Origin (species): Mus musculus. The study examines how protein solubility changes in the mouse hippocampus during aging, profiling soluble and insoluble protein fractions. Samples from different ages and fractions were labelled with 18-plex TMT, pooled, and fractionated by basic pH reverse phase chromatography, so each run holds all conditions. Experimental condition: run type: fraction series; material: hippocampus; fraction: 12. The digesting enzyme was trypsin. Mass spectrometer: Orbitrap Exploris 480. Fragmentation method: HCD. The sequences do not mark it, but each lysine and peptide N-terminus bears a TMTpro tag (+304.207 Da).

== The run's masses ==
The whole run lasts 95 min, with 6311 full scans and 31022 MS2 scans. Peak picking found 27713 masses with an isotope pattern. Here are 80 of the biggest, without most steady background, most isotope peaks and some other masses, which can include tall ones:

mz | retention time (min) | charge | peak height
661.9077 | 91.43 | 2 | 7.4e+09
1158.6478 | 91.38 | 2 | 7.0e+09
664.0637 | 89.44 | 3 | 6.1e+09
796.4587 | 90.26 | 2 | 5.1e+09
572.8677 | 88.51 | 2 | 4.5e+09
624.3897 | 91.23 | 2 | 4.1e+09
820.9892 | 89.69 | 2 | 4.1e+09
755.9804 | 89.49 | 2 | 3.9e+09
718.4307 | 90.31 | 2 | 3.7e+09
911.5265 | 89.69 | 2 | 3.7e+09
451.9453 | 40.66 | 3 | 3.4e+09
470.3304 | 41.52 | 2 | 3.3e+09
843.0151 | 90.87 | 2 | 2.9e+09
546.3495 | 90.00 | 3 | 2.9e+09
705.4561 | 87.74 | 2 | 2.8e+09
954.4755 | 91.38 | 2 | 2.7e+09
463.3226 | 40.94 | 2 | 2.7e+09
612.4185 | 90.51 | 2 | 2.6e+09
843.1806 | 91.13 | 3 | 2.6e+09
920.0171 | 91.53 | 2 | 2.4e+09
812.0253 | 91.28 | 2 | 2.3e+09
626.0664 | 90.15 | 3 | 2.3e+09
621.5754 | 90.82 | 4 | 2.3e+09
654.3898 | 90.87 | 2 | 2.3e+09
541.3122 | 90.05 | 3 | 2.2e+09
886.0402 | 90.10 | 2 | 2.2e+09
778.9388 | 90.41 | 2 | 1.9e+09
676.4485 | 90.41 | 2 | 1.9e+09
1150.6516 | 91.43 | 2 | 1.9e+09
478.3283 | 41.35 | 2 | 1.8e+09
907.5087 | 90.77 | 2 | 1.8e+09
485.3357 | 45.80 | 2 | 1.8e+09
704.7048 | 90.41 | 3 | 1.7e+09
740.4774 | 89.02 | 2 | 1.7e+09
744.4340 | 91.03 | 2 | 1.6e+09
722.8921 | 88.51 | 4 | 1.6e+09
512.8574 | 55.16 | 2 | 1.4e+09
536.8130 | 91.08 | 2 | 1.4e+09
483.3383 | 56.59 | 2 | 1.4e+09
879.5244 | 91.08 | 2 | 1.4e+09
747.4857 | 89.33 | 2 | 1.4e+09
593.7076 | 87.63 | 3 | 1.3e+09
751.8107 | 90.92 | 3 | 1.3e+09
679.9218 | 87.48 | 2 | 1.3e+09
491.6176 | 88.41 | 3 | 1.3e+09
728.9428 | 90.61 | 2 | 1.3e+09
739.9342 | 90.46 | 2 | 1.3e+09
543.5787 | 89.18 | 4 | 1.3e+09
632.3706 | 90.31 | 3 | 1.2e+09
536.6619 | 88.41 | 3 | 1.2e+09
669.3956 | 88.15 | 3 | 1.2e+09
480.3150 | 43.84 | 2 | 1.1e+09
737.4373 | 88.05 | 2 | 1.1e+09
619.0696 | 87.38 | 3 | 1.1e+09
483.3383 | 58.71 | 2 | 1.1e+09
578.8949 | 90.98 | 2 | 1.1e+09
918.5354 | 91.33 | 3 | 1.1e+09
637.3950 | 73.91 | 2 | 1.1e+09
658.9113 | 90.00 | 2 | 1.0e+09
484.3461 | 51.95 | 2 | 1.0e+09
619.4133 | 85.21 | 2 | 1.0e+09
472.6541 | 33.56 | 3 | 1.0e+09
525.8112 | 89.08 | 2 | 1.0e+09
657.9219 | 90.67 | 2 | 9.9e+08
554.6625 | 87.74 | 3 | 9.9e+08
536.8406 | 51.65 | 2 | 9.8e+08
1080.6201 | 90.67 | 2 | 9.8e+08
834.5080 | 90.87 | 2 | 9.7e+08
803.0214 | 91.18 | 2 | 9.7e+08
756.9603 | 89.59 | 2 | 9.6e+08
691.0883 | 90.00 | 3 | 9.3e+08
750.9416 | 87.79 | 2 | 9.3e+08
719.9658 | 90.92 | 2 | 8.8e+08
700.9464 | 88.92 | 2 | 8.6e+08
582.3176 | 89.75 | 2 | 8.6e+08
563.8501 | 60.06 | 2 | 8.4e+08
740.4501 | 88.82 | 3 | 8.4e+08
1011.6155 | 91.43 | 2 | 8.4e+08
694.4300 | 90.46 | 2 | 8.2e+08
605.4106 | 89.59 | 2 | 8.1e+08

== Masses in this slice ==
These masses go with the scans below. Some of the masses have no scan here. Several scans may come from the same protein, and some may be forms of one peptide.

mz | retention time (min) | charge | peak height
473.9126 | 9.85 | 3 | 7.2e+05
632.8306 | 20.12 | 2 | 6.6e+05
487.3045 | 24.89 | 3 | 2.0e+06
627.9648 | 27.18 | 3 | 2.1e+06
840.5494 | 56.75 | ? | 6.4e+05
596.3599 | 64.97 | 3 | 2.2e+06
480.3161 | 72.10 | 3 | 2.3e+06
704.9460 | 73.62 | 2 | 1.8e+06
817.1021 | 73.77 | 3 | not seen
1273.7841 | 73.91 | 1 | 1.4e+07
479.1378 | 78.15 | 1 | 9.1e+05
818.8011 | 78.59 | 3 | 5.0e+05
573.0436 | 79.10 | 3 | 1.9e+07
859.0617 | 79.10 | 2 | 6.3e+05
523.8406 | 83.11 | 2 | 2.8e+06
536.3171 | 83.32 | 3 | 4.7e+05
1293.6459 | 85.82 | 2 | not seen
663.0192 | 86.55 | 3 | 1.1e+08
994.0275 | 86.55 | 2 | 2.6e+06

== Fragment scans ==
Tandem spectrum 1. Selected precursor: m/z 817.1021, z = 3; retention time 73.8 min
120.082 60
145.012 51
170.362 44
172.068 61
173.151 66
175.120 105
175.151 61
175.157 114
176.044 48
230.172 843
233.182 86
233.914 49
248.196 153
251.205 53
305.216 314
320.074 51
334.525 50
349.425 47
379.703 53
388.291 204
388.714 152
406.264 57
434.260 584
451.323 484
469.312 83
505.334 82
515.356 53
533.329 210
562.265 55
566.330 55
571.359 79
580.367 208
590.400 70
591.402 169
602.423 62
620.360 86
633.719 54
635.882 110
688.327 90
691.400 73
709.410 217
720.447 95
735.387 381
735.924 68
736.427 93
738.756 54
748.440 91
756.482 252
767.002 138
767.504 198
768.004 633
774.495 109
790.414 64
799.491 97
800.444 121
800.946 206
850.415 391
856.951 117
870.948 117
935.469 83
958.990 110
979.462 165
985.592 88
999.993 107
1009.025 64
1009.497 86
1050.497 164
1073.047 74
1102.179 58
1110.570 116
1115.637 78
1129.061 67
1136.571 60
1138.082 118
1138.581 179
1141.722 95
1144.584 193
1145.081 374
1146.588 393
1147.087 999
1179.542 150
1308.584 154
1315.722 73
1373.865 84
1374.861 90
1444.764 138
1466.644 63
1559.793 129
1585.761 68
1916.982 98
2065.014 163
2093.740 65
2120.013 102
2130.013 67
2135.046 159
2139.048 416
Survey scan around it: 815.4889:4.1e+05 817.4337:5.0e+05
Identified fragments: 451.323 y1 +K; 580.367 y2 +E; 709.410 y3 +E; 1141.722 y4 +K; 571.359 y4^2+; 635.882 y5^2+ +E; 735.924 y7^2+ +AE; 800.444 y8^2+ +E; 1916.982 y11 +SDD; 958.990 y11^2+; 434.260 b1 +E; 533.329 b2 +V; 620.360 b3 +S; 735.387 b4 +D; 850.415 b5 +D; 979.462 b6 +E; 1050.497 b7 +A; 1179.542 b8 +E; 1308.584 b9 +E; 870.948 b10^2+ +K; 935.469 b11^2+ +E; 999.993 b12^2+ +E; 691.400 y3-H2O; 406.264 a1; 505.334 a2; 305.216 tag ion; 736.427 y7^2+ isotope; 800.946 y8^2+ isotope
First choice: EVSDDEAEEKEEK, secure

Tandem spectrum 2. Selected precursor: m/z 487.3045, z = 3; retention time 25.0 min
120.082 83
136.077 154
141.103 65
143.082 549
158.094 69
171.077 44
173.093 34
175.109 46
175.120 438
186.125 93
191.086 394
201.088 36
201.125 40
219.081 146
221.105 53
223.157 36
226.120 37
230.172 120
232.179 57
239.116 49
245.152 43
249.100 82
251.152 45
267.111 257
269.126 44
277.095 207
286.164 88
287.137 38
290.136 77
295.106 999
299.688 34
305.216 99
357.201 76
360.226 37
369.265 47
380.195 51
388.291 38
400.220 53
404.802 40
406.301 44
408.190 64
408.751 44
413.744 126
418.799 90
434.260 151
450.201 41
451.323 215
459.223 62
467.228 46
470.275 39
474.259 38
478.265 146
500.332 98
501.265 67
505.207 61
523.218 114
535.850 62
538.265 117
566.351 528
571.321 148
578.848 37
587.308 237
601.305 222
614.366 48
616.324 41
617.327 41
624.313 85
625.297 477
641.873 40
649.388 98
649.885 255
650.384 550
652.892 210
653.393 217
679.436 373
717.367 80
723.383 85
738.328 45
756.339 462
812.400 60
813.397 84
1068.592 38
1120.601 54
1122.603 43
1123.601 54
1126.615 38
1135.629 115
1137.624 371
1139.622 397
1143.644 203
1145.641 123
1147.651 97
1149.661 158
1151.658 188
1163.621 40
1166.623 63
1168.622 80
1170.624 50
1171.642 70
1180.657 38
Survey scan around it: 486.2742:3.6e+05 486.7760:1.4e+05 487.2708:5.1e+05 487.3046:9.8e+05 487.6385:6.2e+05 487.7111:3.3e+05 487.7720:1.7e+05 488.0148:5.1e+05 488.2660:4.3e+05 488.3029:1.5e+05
Identified fragments: 175.120 y1 +R; 624.313 y5; 723.383 y6 +V; 369.265 b1^2+ +K; 418.799 b2^2+ +V; 500.332 b3^2+ +Y; 535.850 b4^2+ +A; 158.094 y1-NH3; 136.077 immonium Y; 305.216 tag ion
First choice: KVYASQR, uncertain

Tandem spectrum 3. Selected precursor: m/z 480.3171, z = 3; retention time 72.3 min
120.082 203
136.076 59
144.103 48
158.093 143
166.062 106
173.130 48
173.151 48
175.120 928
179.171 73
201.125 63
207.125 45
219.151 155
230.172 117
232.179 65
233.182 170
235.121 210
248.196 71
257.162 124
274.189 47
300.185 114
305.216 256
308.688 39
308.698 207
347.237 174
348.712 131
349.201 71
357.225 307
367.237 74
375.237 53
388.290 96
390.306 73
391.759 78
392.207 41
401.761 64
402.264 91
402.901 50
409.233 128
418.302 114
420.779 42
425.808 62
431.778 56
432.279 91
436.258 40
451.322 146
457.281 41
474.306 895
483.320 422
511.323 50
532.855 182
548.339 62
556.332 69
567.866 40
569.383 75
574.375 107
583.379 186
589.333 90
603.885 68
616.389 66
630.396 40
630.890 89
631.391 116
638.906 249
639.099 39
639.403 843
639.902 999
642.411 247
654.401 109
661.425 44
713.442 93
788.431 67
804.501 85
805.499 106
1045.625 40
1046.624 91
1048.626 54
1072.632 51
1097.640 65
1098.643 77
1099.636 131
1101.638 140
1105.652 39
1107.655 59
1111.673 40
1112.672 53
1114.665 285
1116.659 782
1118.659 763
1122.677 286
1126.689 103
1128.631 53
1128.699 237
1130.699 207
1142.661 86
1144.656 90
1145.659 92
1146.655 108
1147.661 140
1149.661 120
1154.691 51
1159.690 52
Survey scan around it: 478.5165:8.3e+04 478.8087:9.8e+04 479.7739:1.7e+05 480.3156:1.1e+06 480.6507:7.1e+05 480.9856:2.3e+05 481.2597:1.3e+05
Identified fragments: 175.120 y1 +R; 274.189 y2 +V; 375.237 y3 +T; 474.306 y4 +V; 589.333 y5 +D; 511.323 y6^2+ +K; 418.302 b1 +L; 425.808 b2^2+ +K; 483.320 b3^2+ +D; 532.855 b4^2+ +V; 583.379 b5^2+ +T; 158.093 y1-NH3; 257.162 y2-NH3; 357.225 y3-H2O; 457.281 y4-NH3; 574.375 b5-H2O^2+; 390.306 a1; 305.216 tag ion
First choice: LKDVTVR, probable

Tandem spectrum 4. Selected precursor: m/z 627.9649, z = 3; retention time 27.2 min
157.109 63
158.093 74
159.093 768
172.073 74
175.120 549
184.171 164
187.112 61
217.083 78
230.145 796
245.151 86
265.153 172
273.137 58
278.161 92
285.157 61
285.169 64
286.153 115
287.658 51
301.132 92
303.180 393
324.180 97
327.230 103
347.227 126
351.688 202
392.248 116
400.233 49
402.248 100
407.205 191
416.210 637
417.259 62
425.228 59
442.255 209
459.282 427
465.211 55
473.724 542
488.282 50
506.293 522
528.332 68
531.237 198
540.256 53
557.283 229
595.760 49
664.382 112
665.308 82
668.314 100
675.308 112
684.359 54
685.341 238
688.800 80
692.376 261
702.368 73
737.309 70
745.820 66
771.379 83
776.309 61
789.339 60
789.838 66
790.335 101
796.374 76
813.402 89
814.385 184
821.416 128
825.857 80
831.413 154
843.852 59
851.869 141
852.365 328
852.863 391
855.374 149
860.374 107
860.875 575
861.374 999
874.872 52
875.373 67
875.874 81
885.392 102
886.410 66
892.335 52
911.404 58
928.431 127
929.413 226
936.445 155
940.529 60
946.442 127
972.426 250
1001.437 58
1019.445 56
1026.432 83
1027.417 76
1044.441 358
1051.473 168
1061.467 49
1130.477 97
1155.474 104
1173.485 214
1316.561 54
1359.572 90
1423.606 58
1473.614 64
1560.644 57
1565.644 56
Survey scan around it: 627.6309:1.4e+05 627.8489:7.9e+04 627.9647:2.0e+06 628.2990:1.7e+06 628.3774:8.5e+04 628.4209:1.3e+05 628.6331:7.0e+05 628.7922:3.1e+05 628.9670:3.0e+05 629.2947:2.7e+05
Identified fragments: 175.120 y1 +R; 303.180 y2 +Q; 459.282 y3 +R; 230.145 y3^2+; 287.658 y4^2+ +D; 702.368 y5 +Q; 351.688 y5^2+; 831.413 y6 +E; 416.210 y6^2+; 946.442 y7 +D; 473.724 y7^2+; 1061.467 y8 +D; 531.237 y8^2+; 595.760 y9^2+ +E; 688.800 y10^2+ +W; 745.820 y11^2+ +N; 392.248 b1 +S; 506.293 b2 +N; 692.376 b3 +W; 821.416 b4 +E; 936.445 b5 +D; 1051.473 b6 +D; 1423.606 b9 +EQD; 157.109 y1-H2O; 158.093 y1-NH3; 285.169 y2-H2O; 286.153 y2-NH3; 442.255 y3-NH3; 557.283 y4-NH3; 684.359 y5-H2O; 685.341 y5-NH3; 813.402 y6-H2O; 814.385 y6-NH3; 407.205 y6-H2O^2+; 928.431 y7-H2O; 929.413 y7-NH3; 465.211 y7-NH3^2+; 1044.441 y8-NH3; 1173.485 y9-NH3; 1359.572 y10-NH3; 1473.614 y11-NH3; 737.309 y11-NH3^2+; 488.282 b2-H2O; 664.382 a3; 273.137 internal NW-CO; 301.132 internal NW; 159.093 immonium W
First choice: SNWEDDEQDRQR, secure

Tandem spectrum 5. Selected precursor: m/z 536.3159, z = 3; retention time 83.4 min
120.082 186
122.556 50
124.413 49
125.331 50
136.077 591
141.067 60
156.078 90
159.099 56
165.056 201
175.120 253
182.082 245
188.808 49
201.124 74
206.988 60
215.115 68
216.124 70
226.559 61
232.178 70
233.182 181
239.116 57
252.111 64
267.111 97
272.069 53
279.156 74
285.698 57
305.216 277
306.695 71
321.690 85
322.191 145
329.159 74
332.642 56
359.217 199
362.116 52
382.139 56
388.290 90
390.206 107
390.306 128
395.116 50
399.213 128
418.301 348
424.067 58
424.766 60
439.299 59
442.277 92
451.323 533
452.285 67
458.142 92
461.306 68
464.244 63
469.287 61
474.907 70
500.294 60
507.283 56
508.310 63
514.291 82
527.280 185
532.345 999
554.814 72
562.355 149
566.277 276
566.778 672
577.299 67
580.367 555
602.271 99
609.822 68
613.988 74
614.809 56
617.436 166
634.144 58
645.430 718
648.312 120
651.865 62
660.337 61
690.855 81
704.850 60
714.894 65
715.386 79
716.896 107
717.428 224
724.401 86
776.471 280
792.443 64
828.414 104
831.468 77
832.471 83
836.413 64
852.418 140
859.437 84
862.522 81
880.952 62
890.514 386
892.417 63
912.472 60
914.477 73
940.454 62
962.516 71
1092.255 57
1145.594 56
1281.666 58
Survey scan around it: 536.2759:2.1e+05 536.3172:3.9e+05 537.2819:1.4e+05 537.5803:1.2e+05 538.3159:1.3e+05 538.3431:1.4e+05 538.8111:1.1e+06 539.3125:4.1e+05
Identified fragments: 451.323 y1 +K; 580.367 y2 +E; 717.428 y3 +H; 359.217 y3^2+; 831.468 y4 +N; 962.516 y5 +M; 418.301 b1 +I; 532.345 b2 +N; 645.430 b3 +I; 776.471 b4 +M; 890.514 b5 +N; 514.291 b6^2+ +H; 562.355 y2-H2O; 390.306 a1; 617.436 a3; 862.522 a5; 305.216 tag ion
First choice: INIMNHEK, secure

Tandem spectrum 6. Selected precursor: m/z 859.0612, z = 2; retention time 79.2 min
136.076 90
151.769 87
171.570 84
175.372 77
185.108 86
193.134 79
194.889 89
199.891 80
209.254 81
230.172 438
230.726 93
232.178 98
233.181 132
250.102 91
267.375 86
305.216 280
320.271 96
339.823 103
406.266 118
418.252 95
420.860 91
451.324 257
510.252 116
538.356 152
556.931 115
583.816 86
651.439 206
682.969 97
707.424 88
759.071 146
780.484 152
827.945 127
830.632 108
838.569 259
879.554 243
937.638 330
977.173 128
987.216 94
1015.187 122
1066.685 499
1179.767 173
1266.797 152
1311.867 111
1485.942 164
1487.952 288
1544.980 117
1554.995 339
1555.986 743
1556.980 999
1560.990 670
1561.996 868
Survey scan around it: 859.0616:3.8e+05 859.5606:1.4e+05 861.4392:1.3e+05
Identified fragments: 451.324 y1 +K; 538.356 y2 +S; 651.439 y3 +I; 780.484 y4 +E; 879.554 y5 +V; 1311.867 y6 +K; 406.266 b1 +T; 838.569 b2 +K; 937.638 b3 +V; 1066.685 b4 +E; 1179.767 b5 +I; 1266.797 b6 +S; 305.216 tag ion
First choice: TKVEISK, secure

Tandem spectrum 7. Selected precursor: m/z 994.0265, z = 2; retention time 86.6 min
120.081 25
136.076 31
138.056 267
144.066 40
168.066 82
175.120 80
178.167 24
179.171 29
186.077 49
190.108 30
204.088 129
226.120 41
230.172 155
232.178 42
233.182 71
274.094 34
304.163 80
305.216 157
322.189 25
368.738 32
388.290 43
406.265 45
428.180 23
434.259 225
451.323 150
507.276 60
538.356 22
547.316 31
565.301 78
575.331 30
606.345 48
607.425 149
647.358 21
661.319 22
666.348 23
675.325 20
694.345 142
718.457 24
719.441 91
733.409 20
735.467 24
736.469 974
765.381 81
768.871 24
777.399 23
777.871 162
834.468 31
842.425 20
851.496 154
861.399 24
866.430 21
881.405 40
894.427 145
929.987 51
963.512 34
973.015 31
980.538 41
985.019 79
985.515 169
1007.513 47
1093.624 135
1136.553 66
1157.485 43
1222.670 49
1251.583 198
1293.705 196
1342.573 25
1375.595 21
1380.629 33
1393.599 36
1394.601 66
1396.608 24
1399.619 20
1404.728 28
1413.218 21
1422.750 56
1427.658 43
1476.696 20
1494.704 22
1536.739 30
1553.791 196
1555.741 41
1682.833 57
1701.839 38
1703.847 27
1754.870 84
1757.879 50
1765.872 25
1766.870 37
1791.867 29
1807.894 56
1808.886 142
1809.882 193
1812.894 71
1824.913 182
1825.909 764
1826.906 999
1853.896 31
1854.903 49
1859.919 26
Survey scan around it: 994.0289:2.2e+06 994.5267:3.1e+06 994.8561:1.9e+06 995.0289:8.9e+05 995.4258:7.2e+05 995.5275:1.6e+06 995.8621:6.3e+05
Identified fragments: 451.323 y1 +K; 607.425 y2 +R; 736.469 y3 +E; 851.496 y4 +D; 980.538 y5 +E; 1093.624 y6 +L; 547.316 y6^2+; 1222.670 y7 +E; 1293.705 y8 +A; 647.358 y8^2+; 1422.750 y9 +E; 1553.791 y10 +M; 777.399 y10^2+; 434.259 b1 +E; 565.301 b2 +M; 694.345 b3 +E; 765.381 b4 +A; 894.427 b5 +E; 1007.513 b6 +L; 1136.553 b7 +E; 1251.583 b8 +D; 1380.629 b9 +E; 1536.739 b10 +R; 768.871 b10^2+; 718.457 y3-H2O; 719.441 y3-NH3; 834.468 y4-NH3; 963.512 y5-NH3; 1404.728 y9-H2O; 406.265 a1; 666.348 a3; 866.430 a5; 985.019 parent-H2O^2+; 985.515 parent-NH3^2+; 305.216 tag ion
First choice: EMEAELEDERK, secure

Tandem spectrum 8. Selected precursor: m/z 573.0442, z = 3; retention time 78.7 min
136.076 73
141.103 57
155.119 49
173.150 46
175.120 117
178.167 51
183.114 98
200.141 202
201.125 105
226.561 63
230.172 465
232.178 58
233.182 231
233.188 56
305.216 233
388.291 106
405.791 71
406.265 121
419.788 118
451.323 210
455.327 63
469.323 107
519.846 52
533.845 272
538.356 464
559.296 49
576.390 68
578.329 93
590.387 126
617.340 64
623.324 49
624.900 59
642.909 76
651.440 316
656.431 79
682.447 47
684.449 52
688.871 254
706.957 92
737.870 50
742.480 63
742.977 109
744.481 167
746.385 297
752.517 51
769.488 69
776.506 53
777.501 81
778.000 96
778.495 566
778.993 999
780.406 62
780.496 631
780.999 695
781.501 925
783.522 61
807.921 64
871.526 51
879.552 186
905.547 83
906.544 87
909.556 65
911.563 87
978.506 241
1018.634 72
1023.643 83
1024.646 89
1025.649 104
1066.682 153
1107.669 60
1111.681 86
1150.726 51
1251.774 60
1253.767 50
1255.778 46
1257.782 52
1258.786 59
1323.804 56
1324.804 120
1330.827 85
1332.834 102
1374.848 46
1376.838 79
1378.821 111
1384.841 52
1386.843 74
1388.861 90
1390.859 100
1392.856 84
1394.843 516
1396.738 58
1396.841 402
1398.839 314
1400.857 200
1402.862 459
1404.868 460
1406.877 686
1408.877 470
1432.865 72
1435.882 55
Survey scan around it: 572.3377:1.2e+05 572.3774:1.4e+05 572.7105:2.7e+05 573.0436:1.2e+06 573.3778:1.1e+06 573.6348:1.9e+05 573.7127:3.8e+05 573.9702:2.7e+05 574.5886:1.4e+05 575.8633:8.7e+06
Same neutral mass as scan 6, at another charge. Shared peaks include that scan's b1, b4, y1, y2, y3 and y5.
Identified fragments: 451.323 y1 +K; 538.356 y2 +S; 651.440 y3 +I; 879.552 y5 +VE; 656.431 y6^2+ +K; 406.265 b1 +T; 419.788 b2^2+ +K; 469.323 b3^2+ +V; 1066.682 b4 +E; 533.845 b4^2+; 590.387 b5^2+ +I; 624.900 b6-H2O^2+; 305.216 tag ion
First choice: TKVEISK, probable

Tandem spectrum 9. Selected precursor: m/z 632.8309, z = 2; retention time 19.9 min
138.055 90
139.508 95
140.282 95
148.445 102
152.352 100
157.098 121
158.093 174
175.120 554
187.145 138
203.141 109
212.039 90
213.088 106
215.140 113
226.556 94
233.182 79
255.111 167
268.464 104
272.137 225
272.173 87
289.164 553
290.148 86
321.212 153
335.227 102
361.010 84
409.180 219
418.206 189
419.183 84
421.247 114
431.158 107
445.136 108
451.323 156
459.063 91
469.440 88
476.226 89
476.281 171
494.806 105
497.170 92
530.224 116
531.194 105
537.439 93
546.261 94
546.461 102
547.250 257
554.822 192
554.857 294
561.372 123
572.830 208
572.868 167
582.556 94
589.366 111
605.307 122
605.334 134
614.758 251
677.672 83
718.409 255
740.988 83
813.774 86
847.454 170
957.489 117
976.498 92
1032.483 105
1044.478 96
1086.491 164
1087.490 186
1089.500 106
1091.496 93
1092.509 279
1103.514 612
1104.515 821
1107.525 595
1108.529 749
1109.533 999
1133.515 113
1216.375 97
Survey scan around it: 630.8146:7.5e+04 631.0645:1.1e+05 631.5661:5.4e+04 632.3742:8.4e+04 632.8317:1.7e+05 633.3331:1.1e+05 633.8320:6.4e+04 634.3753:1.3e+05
Identified fragments: 175.120 y1 +R; 289.164 y2 +N; 418.206 y3 +E; 547.250 y4 +E; 476.281 b2 +GN; 589.366 b3 +L; 718.409 b4 +E; 847.454 b5 +E; 976.498 b6 +E; 158.093 y1-NH3; 272.137 y2-NH3; 530.224 y4-NH3; 561.372 a3
First choice: GNLEEENR, secure

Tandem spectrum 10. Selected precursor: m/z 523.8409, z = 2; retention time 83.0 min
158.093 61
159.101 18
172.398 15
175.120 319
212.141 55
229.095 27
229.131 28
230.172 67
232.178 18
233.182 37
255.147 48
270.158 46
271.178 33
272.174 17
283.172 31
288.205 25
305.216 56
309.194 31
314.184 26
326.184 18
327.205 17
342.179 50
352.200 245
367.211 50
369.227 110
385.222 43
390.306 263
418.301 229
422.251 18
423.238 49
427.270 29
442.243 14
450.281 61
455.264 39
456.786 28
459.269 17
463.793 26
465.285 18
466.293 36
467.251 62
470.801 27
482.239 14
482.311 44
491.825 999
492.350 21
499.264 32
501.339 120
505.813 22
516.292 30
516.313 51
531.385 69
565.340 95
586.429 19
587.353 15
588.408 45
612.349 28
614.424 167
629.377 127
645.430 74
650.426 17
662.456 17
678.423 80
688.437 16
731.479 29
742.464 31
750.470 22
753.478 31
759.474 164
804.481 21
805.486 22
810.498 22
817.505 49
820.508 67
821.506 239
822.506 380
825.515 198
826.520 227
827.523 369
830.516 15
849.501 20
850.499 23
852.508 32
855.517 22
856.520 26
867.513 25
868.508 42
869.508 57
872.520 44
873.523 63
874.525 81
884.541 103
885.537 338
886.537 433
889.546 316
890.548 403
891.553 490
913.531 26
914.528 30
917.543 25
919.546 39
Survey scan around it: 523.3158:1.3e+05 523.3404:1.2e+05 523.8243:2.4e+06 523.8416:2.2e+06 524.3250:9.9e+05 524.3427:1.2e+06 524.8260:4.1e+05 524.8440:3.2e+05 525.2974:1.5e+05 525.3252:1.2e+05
Identified fragments: 175.120 y1 +R; 288.205 y2 +I; 459.269 y4 +GN; 516.292 y5 +G; 629.377 y6 +L; 418.301 b1 +L; 531.385 b2 +L; 588.408 b3 +G; 645.430 b4 +G; 759.474 b5 +N; 158.093 y1-NH3; 271.178 y2-NH3; 385.222 y3-NH3; 442.243 y4-NH3; 499.264 y5-NH3; 612.349 y6-NH3; 390.306 a1; 731.479 a5; 305.216 tag ion
First choice: LLGGNIR, uncertain; else ILGGNLR, uncertain
I/L variants: identical fragment masses.

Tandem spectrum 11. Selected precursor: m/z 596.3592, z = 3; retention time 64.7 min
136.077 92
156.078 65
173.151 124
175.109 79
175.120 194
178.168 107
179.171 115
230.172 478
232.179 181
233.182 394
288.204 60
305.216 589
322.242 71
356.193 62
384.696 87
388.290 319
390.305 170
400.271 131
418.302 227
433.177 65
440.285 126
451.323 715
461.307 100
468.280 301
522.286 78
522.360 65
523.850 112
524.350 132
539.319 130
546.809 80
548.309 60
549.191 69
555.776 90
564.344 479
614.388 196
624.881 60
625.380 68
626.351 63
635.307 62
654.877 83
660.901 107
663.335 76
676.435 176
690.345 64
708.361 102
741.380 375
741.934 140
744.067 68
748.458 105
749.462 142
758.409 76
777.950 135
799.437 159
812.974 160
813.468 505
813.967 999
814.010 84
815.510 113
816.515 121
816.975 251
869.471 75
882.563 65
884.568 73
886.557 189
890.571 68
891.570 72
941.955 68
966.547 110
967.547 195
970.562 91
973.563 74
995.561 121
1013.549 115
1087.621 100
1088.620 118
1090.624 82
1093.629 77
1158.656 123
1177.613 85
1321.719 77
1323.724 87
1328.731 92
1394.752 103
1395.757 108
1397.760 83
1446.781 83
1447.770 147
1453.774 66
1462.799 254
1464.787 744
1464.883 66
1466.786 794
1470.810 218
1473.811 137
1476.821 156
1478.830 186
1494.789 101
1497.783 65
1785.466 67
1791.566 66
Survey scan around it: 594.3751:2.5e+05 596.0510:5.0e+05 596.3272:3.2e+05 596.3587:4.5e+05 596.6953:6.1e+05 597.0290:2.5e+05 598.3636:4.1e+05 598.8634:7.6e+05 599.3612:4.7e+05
Identified fragments: 451.323 y1 +K; 614.388 y2 +Y; 523.850 y3^2+ +K; 624.881 y5^2+ +SD; 468.280 b1 +Y; 539.319 b2 +A; 626.351 b3 +S; 741.380 b4 +D; 440.285 a1; 136.077 immonium Y; 305.216 tag ion; 524.350 y3^2+ isotope; 625.380 y5^2+ isotope
First choice: YASDKYK, probable

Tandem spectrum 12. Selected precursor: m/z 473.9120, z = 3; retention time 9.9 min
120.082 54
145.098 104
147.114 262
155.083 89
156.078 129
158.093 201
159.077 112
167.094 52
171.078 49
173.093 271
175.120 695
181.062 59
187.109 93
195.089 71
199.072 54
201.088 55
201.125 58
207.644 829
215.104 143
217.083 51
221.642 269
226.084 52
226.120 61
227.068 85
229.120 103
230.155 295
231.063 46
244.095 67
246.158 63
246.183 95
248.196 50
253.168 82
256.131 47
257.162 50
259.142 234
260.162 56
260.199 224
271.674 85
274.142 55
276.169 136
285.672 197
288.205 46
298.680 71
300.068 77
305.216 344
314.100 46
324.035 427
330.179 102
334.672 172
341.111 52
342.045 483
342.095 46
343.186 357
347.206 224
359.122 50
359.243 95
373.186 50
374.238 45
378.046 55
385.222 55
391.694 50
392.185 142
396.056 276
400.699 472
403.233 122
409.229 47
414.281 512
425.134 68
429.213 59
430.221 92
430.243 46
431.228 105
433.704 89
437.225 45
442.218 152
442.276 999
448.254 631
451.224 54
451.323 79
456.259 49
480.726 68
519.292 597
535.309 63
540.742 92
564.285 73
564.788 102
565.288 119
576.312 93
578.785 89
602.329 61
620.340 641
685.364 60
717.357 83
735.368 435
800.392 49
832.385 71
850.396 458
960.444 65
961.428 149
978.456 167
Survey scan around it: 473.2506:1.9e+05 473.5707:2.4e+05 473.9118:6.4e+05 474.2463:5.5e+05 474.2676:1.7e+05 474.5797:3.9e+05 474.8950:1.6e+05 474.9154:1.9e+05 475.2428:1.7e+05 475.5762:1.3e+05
Identified fragments: 175.120 y1 +R; 276.169 y2 +T; 347.206 y3 +A; 448.254 y4 +T; 519.292 y5 +A; 620.340 y6 +T; 735.368 y7 +D; 850.396 y8 +D; 978.456 y9 +Q; 442.276 b1 +H; 221.642 b1^2+; 285.672 b2^2+ +Q; 685.364 b3 +D; 343.186 b3^2+; 800.392 b4 +D; 400.699 b4^2+; 451.224 b5^2+ +T; 158.093 y1-NH3; 259.142 y2-NH3; 330.179 y3-NH3; 430.243 y4-H2O; 431.228 y4-NH3; 602.329 y6-H2O; 717.357 y7-H2O; 832.385 y8-H2O; 960.444 y9-H2O; 961.428 y9-NH3; 480.726 y9-H2O^2+; 334.672 b3-NH3^2+; 391.694 b4-H2O^2+; 392.185 b4-NH3^2+; 442.218 b5-H2O^2+; 414.281 a1; 145.098 internal TA-CO; 155.083 internal TA-H2O; 173.093 internal TA; 199.072 internal DT-H2O; 217.083 internal DT; 231.063 internal DD; 244.095 internal QD; 256.131 internal TAT-H2O; 274.142 internal TAT; 359.122 internal QDD; 305.216 tag ion
First choice: HQDDTATATR, secure

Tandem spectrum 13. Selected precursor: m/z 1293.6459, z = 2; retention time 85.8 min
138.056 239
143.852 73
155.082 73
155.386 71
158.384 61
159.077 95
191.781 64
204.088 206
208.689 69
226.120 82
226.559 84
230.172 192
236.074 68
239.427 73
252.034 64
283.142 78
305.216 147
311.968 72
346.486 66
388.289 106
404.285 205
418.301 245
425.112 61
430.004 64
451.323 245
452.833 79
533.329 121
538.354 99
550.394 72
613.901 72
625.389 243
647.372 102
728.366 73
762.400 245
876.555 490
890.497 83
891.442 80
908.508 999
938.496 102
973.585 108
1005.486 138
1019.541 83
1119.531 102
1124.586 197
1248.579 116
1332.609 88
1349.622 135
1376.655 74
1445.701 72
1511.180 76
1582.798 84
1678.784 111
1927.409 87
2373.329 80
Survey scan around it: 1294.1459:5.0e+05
Identified fragments: 451.323 y1 +K; 538.354 y2 +S; 625.389 y3 +S; 908.508 y6 +PGE; 1124.586 y8 +SE; 404.285 b1 +V; 533.329 b2 +E; 647.372 b3 +N; 762.400 b4 +D; 891.442 b5 +E; 1005.486 b6 +N; 1119.531 b7 +N; 1248.579 b8 +E; 1349.622 b9 +T; 1678.784 b12 +LSE; 890.497 y6-H2O; 1019.541 y7-H2O; 155.082 internal PG; 305.216 tag ion
First choice: VENDENNETLSEPGESSK, secure

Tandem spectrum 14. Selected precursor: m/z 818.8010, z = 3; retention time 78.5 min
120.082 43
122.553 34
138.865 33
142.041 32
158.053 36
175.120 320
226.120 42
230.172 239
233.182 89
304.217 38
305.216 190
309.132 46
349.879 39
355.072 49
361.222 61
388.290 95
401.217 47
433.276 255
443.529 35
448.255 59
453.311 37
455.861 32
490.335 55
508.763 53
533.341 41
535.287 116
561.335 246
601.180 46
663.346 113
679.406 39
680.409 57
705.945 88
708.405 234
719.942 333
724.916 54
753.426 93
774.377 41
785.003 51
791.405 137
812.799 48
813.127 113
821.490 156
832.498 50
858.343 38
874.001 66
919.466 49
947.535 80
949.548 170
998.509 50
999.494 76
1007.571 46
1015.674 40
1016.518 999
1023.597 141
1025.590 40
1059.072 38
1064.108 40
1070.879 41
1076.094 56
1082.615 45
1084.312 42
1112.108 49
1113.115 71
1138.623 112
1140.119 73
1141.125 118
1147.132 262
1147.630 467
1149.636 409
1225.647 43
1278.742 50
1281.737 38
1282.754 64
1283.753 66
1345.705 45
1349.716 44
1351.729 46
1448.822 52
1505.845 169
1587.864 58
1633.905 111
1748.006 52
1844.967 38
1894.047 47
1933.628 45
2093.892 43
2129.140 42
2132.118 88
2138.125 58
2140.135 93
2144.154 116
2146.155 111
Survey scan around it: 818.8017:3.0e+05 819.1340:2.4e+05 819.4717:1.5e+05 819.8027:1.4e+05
Identified fragments: 175.120 y1 +R; 361.222 y3 +SV; 448.255 y4 +S; 535.287 y5 +S; 663.346 y6 +Q; 791.405 y7 +Q; 919.466 y8 +Q; 1016.518 y9 +P; 508.763 y9^2+; 1448.822 y10 +K; 724.916 y10^2+; 1505.845 y11 +G; 753.426 y11^2+; 1633.905 y12 +Q; 874.001 y13^2+ +L; 1894.047 y14 +F; 947.535 y14^2+; 433.276 b1 +Q; 561.335 b2 +Q; 708.405 b3 +F; 821.490 b4 +L; 949.548 b5 +Q; 719.942 b7^2+ +GK; 832.498 b9^2+ +PQ; 774.377 y7-NH3; 998.509 y9-H2O; 999.494 y9-NH3; 533.341 a2; 680.409 a3; 812.799 parent-H2O^3+; 813.127 parent-NH3^3+; 226.120 internal PQ; 490.335 internal GK; 120.082 immonium F; 305.216 tag ion
First choice: QQFLQGKPQQQSSSVR, secure

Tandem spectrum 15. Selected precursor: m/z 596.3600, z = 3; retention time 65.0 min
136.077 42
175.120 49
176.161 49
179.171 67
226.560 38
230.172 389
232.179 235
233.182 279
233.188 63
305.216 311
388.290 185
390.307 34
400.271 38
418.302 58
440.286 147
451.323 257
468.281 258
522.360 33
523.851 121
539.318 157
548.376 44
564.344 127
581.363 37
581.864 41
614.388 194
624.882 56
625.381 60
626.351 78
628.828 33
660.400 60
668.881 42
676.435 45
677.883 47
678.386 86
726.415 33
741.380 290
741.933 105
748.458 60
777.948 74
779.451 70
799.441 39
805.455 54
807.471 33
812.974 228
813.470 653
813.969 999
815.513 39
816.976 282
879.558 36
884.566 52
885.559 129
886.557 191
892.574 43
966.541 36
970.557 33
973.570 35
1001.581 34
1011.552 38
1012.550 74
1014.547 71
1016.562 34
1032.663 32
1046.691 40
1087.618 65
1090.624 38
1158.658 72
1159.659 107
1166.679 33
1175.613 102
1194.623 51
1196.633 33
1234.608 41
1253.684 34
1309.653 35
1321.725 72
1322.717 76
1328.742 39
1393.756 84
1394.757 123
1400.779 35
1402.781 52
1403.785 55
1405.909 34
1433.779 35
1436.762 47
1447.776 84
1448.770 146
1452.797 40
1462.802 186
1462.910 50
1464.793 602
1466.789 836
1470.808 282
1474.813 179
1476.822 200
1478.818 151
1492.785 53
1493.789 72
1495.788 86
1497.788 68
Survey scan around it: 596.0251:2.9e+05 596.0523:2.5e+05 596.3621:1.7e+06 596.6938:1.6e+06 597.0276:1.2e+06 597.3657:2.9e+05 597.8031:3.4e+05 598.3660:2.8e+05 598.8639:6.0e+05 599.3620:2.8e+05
The same precursor as scan 11 and at about the same time. Shared peaks include that scan's b1, b2, b3, b4, y1, y2, y3^2+ and y5^2+.
Identified fragments: 451.323 y1 +K; 614.388 y2 +Y; 1046.691 y3 +K; 523.851 y3^2+; 581.363 y4^2+ +D; 624.882 y5^2+ +S; 660.400 y6^2+ +A; 468.281 b1 +Y; 539.318 b2 +A; 626.351 b3 +S; 741.380 b4 +D; 668.881 b6^2+ +KY; 440.286 a1; 136.077 immonium Y; 305.216 tag ion; 581.864 y4^2+ isotope; 625.381 y5^2+ isotope
First choice: YASDKYK, probable

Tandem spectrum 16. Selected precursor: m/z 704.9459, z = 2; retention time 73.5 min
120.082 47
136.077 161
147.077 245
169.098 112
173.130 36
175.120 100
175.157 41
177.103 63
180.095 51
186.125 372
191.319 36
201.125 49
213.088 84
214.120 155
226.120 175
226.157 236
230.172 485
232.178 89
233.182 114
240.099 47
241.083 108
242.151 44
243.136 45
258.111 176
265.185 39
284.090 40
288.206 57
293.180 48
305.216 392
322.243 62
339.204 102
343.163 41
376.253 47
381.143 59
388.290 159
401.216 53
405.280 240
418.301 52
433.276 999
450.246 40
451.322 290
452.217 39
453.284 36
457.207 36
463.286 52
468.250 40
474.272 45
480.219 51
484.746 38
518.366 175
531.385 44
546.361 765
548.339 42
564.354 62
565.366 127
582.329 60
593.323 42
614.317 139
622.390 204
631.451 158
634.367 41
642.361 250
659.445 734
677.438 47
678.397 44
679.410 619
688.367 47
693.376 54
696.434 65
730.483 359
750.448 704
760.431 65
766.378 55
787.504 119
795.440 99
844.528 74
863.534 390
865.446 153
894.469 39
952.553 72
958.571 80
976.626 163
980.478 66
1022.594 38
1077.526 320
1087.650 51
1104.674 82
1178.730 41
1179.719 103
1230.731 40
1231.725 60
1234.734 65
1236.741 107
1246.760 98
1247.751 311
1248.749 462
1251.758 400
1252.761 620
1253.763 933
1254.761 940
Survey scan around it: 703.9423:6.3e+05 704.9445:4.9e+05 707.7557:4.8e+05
Identified fragments: 451.322 y1 +K; 565.366 y2 +N; 622.390 y3 +G; 679.410 y4 +G; 750.448 y5 +A; 863.534 y6 +I; 976.626 y7 +L; 433.276 b1 +Q; 546.361 b2 +L; 659.445 b3 +I; 730.483 b4 +A; 787.504 b5 +G; 844.528 b6 +G; 958.571 b7 +N; 548.339 y2-NH3; 405.280 a1; 518.366 a2; 631.451 a3; 696.434 parent-NH3^2+; 242.151 internal IAG; 305.216 tag ion
First choice: QLIAGGNK, secure

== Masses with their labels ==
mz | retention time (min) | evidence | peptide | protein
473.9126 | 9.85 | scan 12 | HQDDTATATR | Cc2d1a
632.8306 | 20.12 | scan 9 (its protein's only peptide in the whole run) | GNLEEENR | Ccdc88a (rests on one peptide)
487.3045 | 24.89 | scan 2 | KVYASQR (uncertain) | Rpl4, if the peptide is right
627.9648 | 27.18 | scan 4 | SNWEDDEQDRQR | Dnajb6
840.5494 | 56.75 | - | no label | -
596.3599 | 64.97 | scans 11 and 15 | YASDKYK | Mprip
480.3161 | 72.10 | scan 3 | LKDVTVR | Mprip
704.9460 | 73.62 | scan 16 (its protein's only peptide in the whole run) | QLIAGGNK | Pgm2 (rests on one peptide)
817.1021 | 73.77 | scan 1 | EVSDDEAEEKEEK | Hsp90aa1
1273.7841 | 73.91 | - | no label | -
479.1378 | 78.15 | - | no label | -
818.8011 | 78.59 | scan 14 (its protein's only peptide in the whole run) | QQFLQGKPQQQSSSVR | Wnk3 (rests on one peptide)
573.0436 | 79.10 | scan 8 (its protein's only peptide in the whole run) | TKVEISK | Eprs1 (rests on one peptide)
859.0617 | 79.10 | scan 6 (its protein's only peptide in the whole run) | TKVEISK | Eprs1 (rests on one peptide)
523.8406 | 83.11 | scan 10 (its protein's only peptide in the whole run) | LLGGNIR (I or L uncertain) | Acsl3 (rests on one peptide)
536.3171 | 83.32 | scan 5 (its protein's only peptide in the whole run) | INIMNHEK | Rbis (rests on one peptide)
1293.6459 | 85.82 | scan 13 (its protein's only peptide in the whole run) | VENDENNETLSEPGESSK | Sfr1 (rests on one peptide)
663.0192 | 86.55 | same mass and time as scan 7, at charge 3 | EMEAELEDERK | Myh9
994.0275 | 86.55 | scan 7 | EMEAELEDERK | Myh9

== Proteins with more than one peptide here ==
- Scans 3, 11 and 15: 2 peptides of Myosin phosphatase Rho-interacting protein (Mprip, Q5SWZ5). These scans cover residues 1237-1243 and 2167-2173 of its 2269 residues.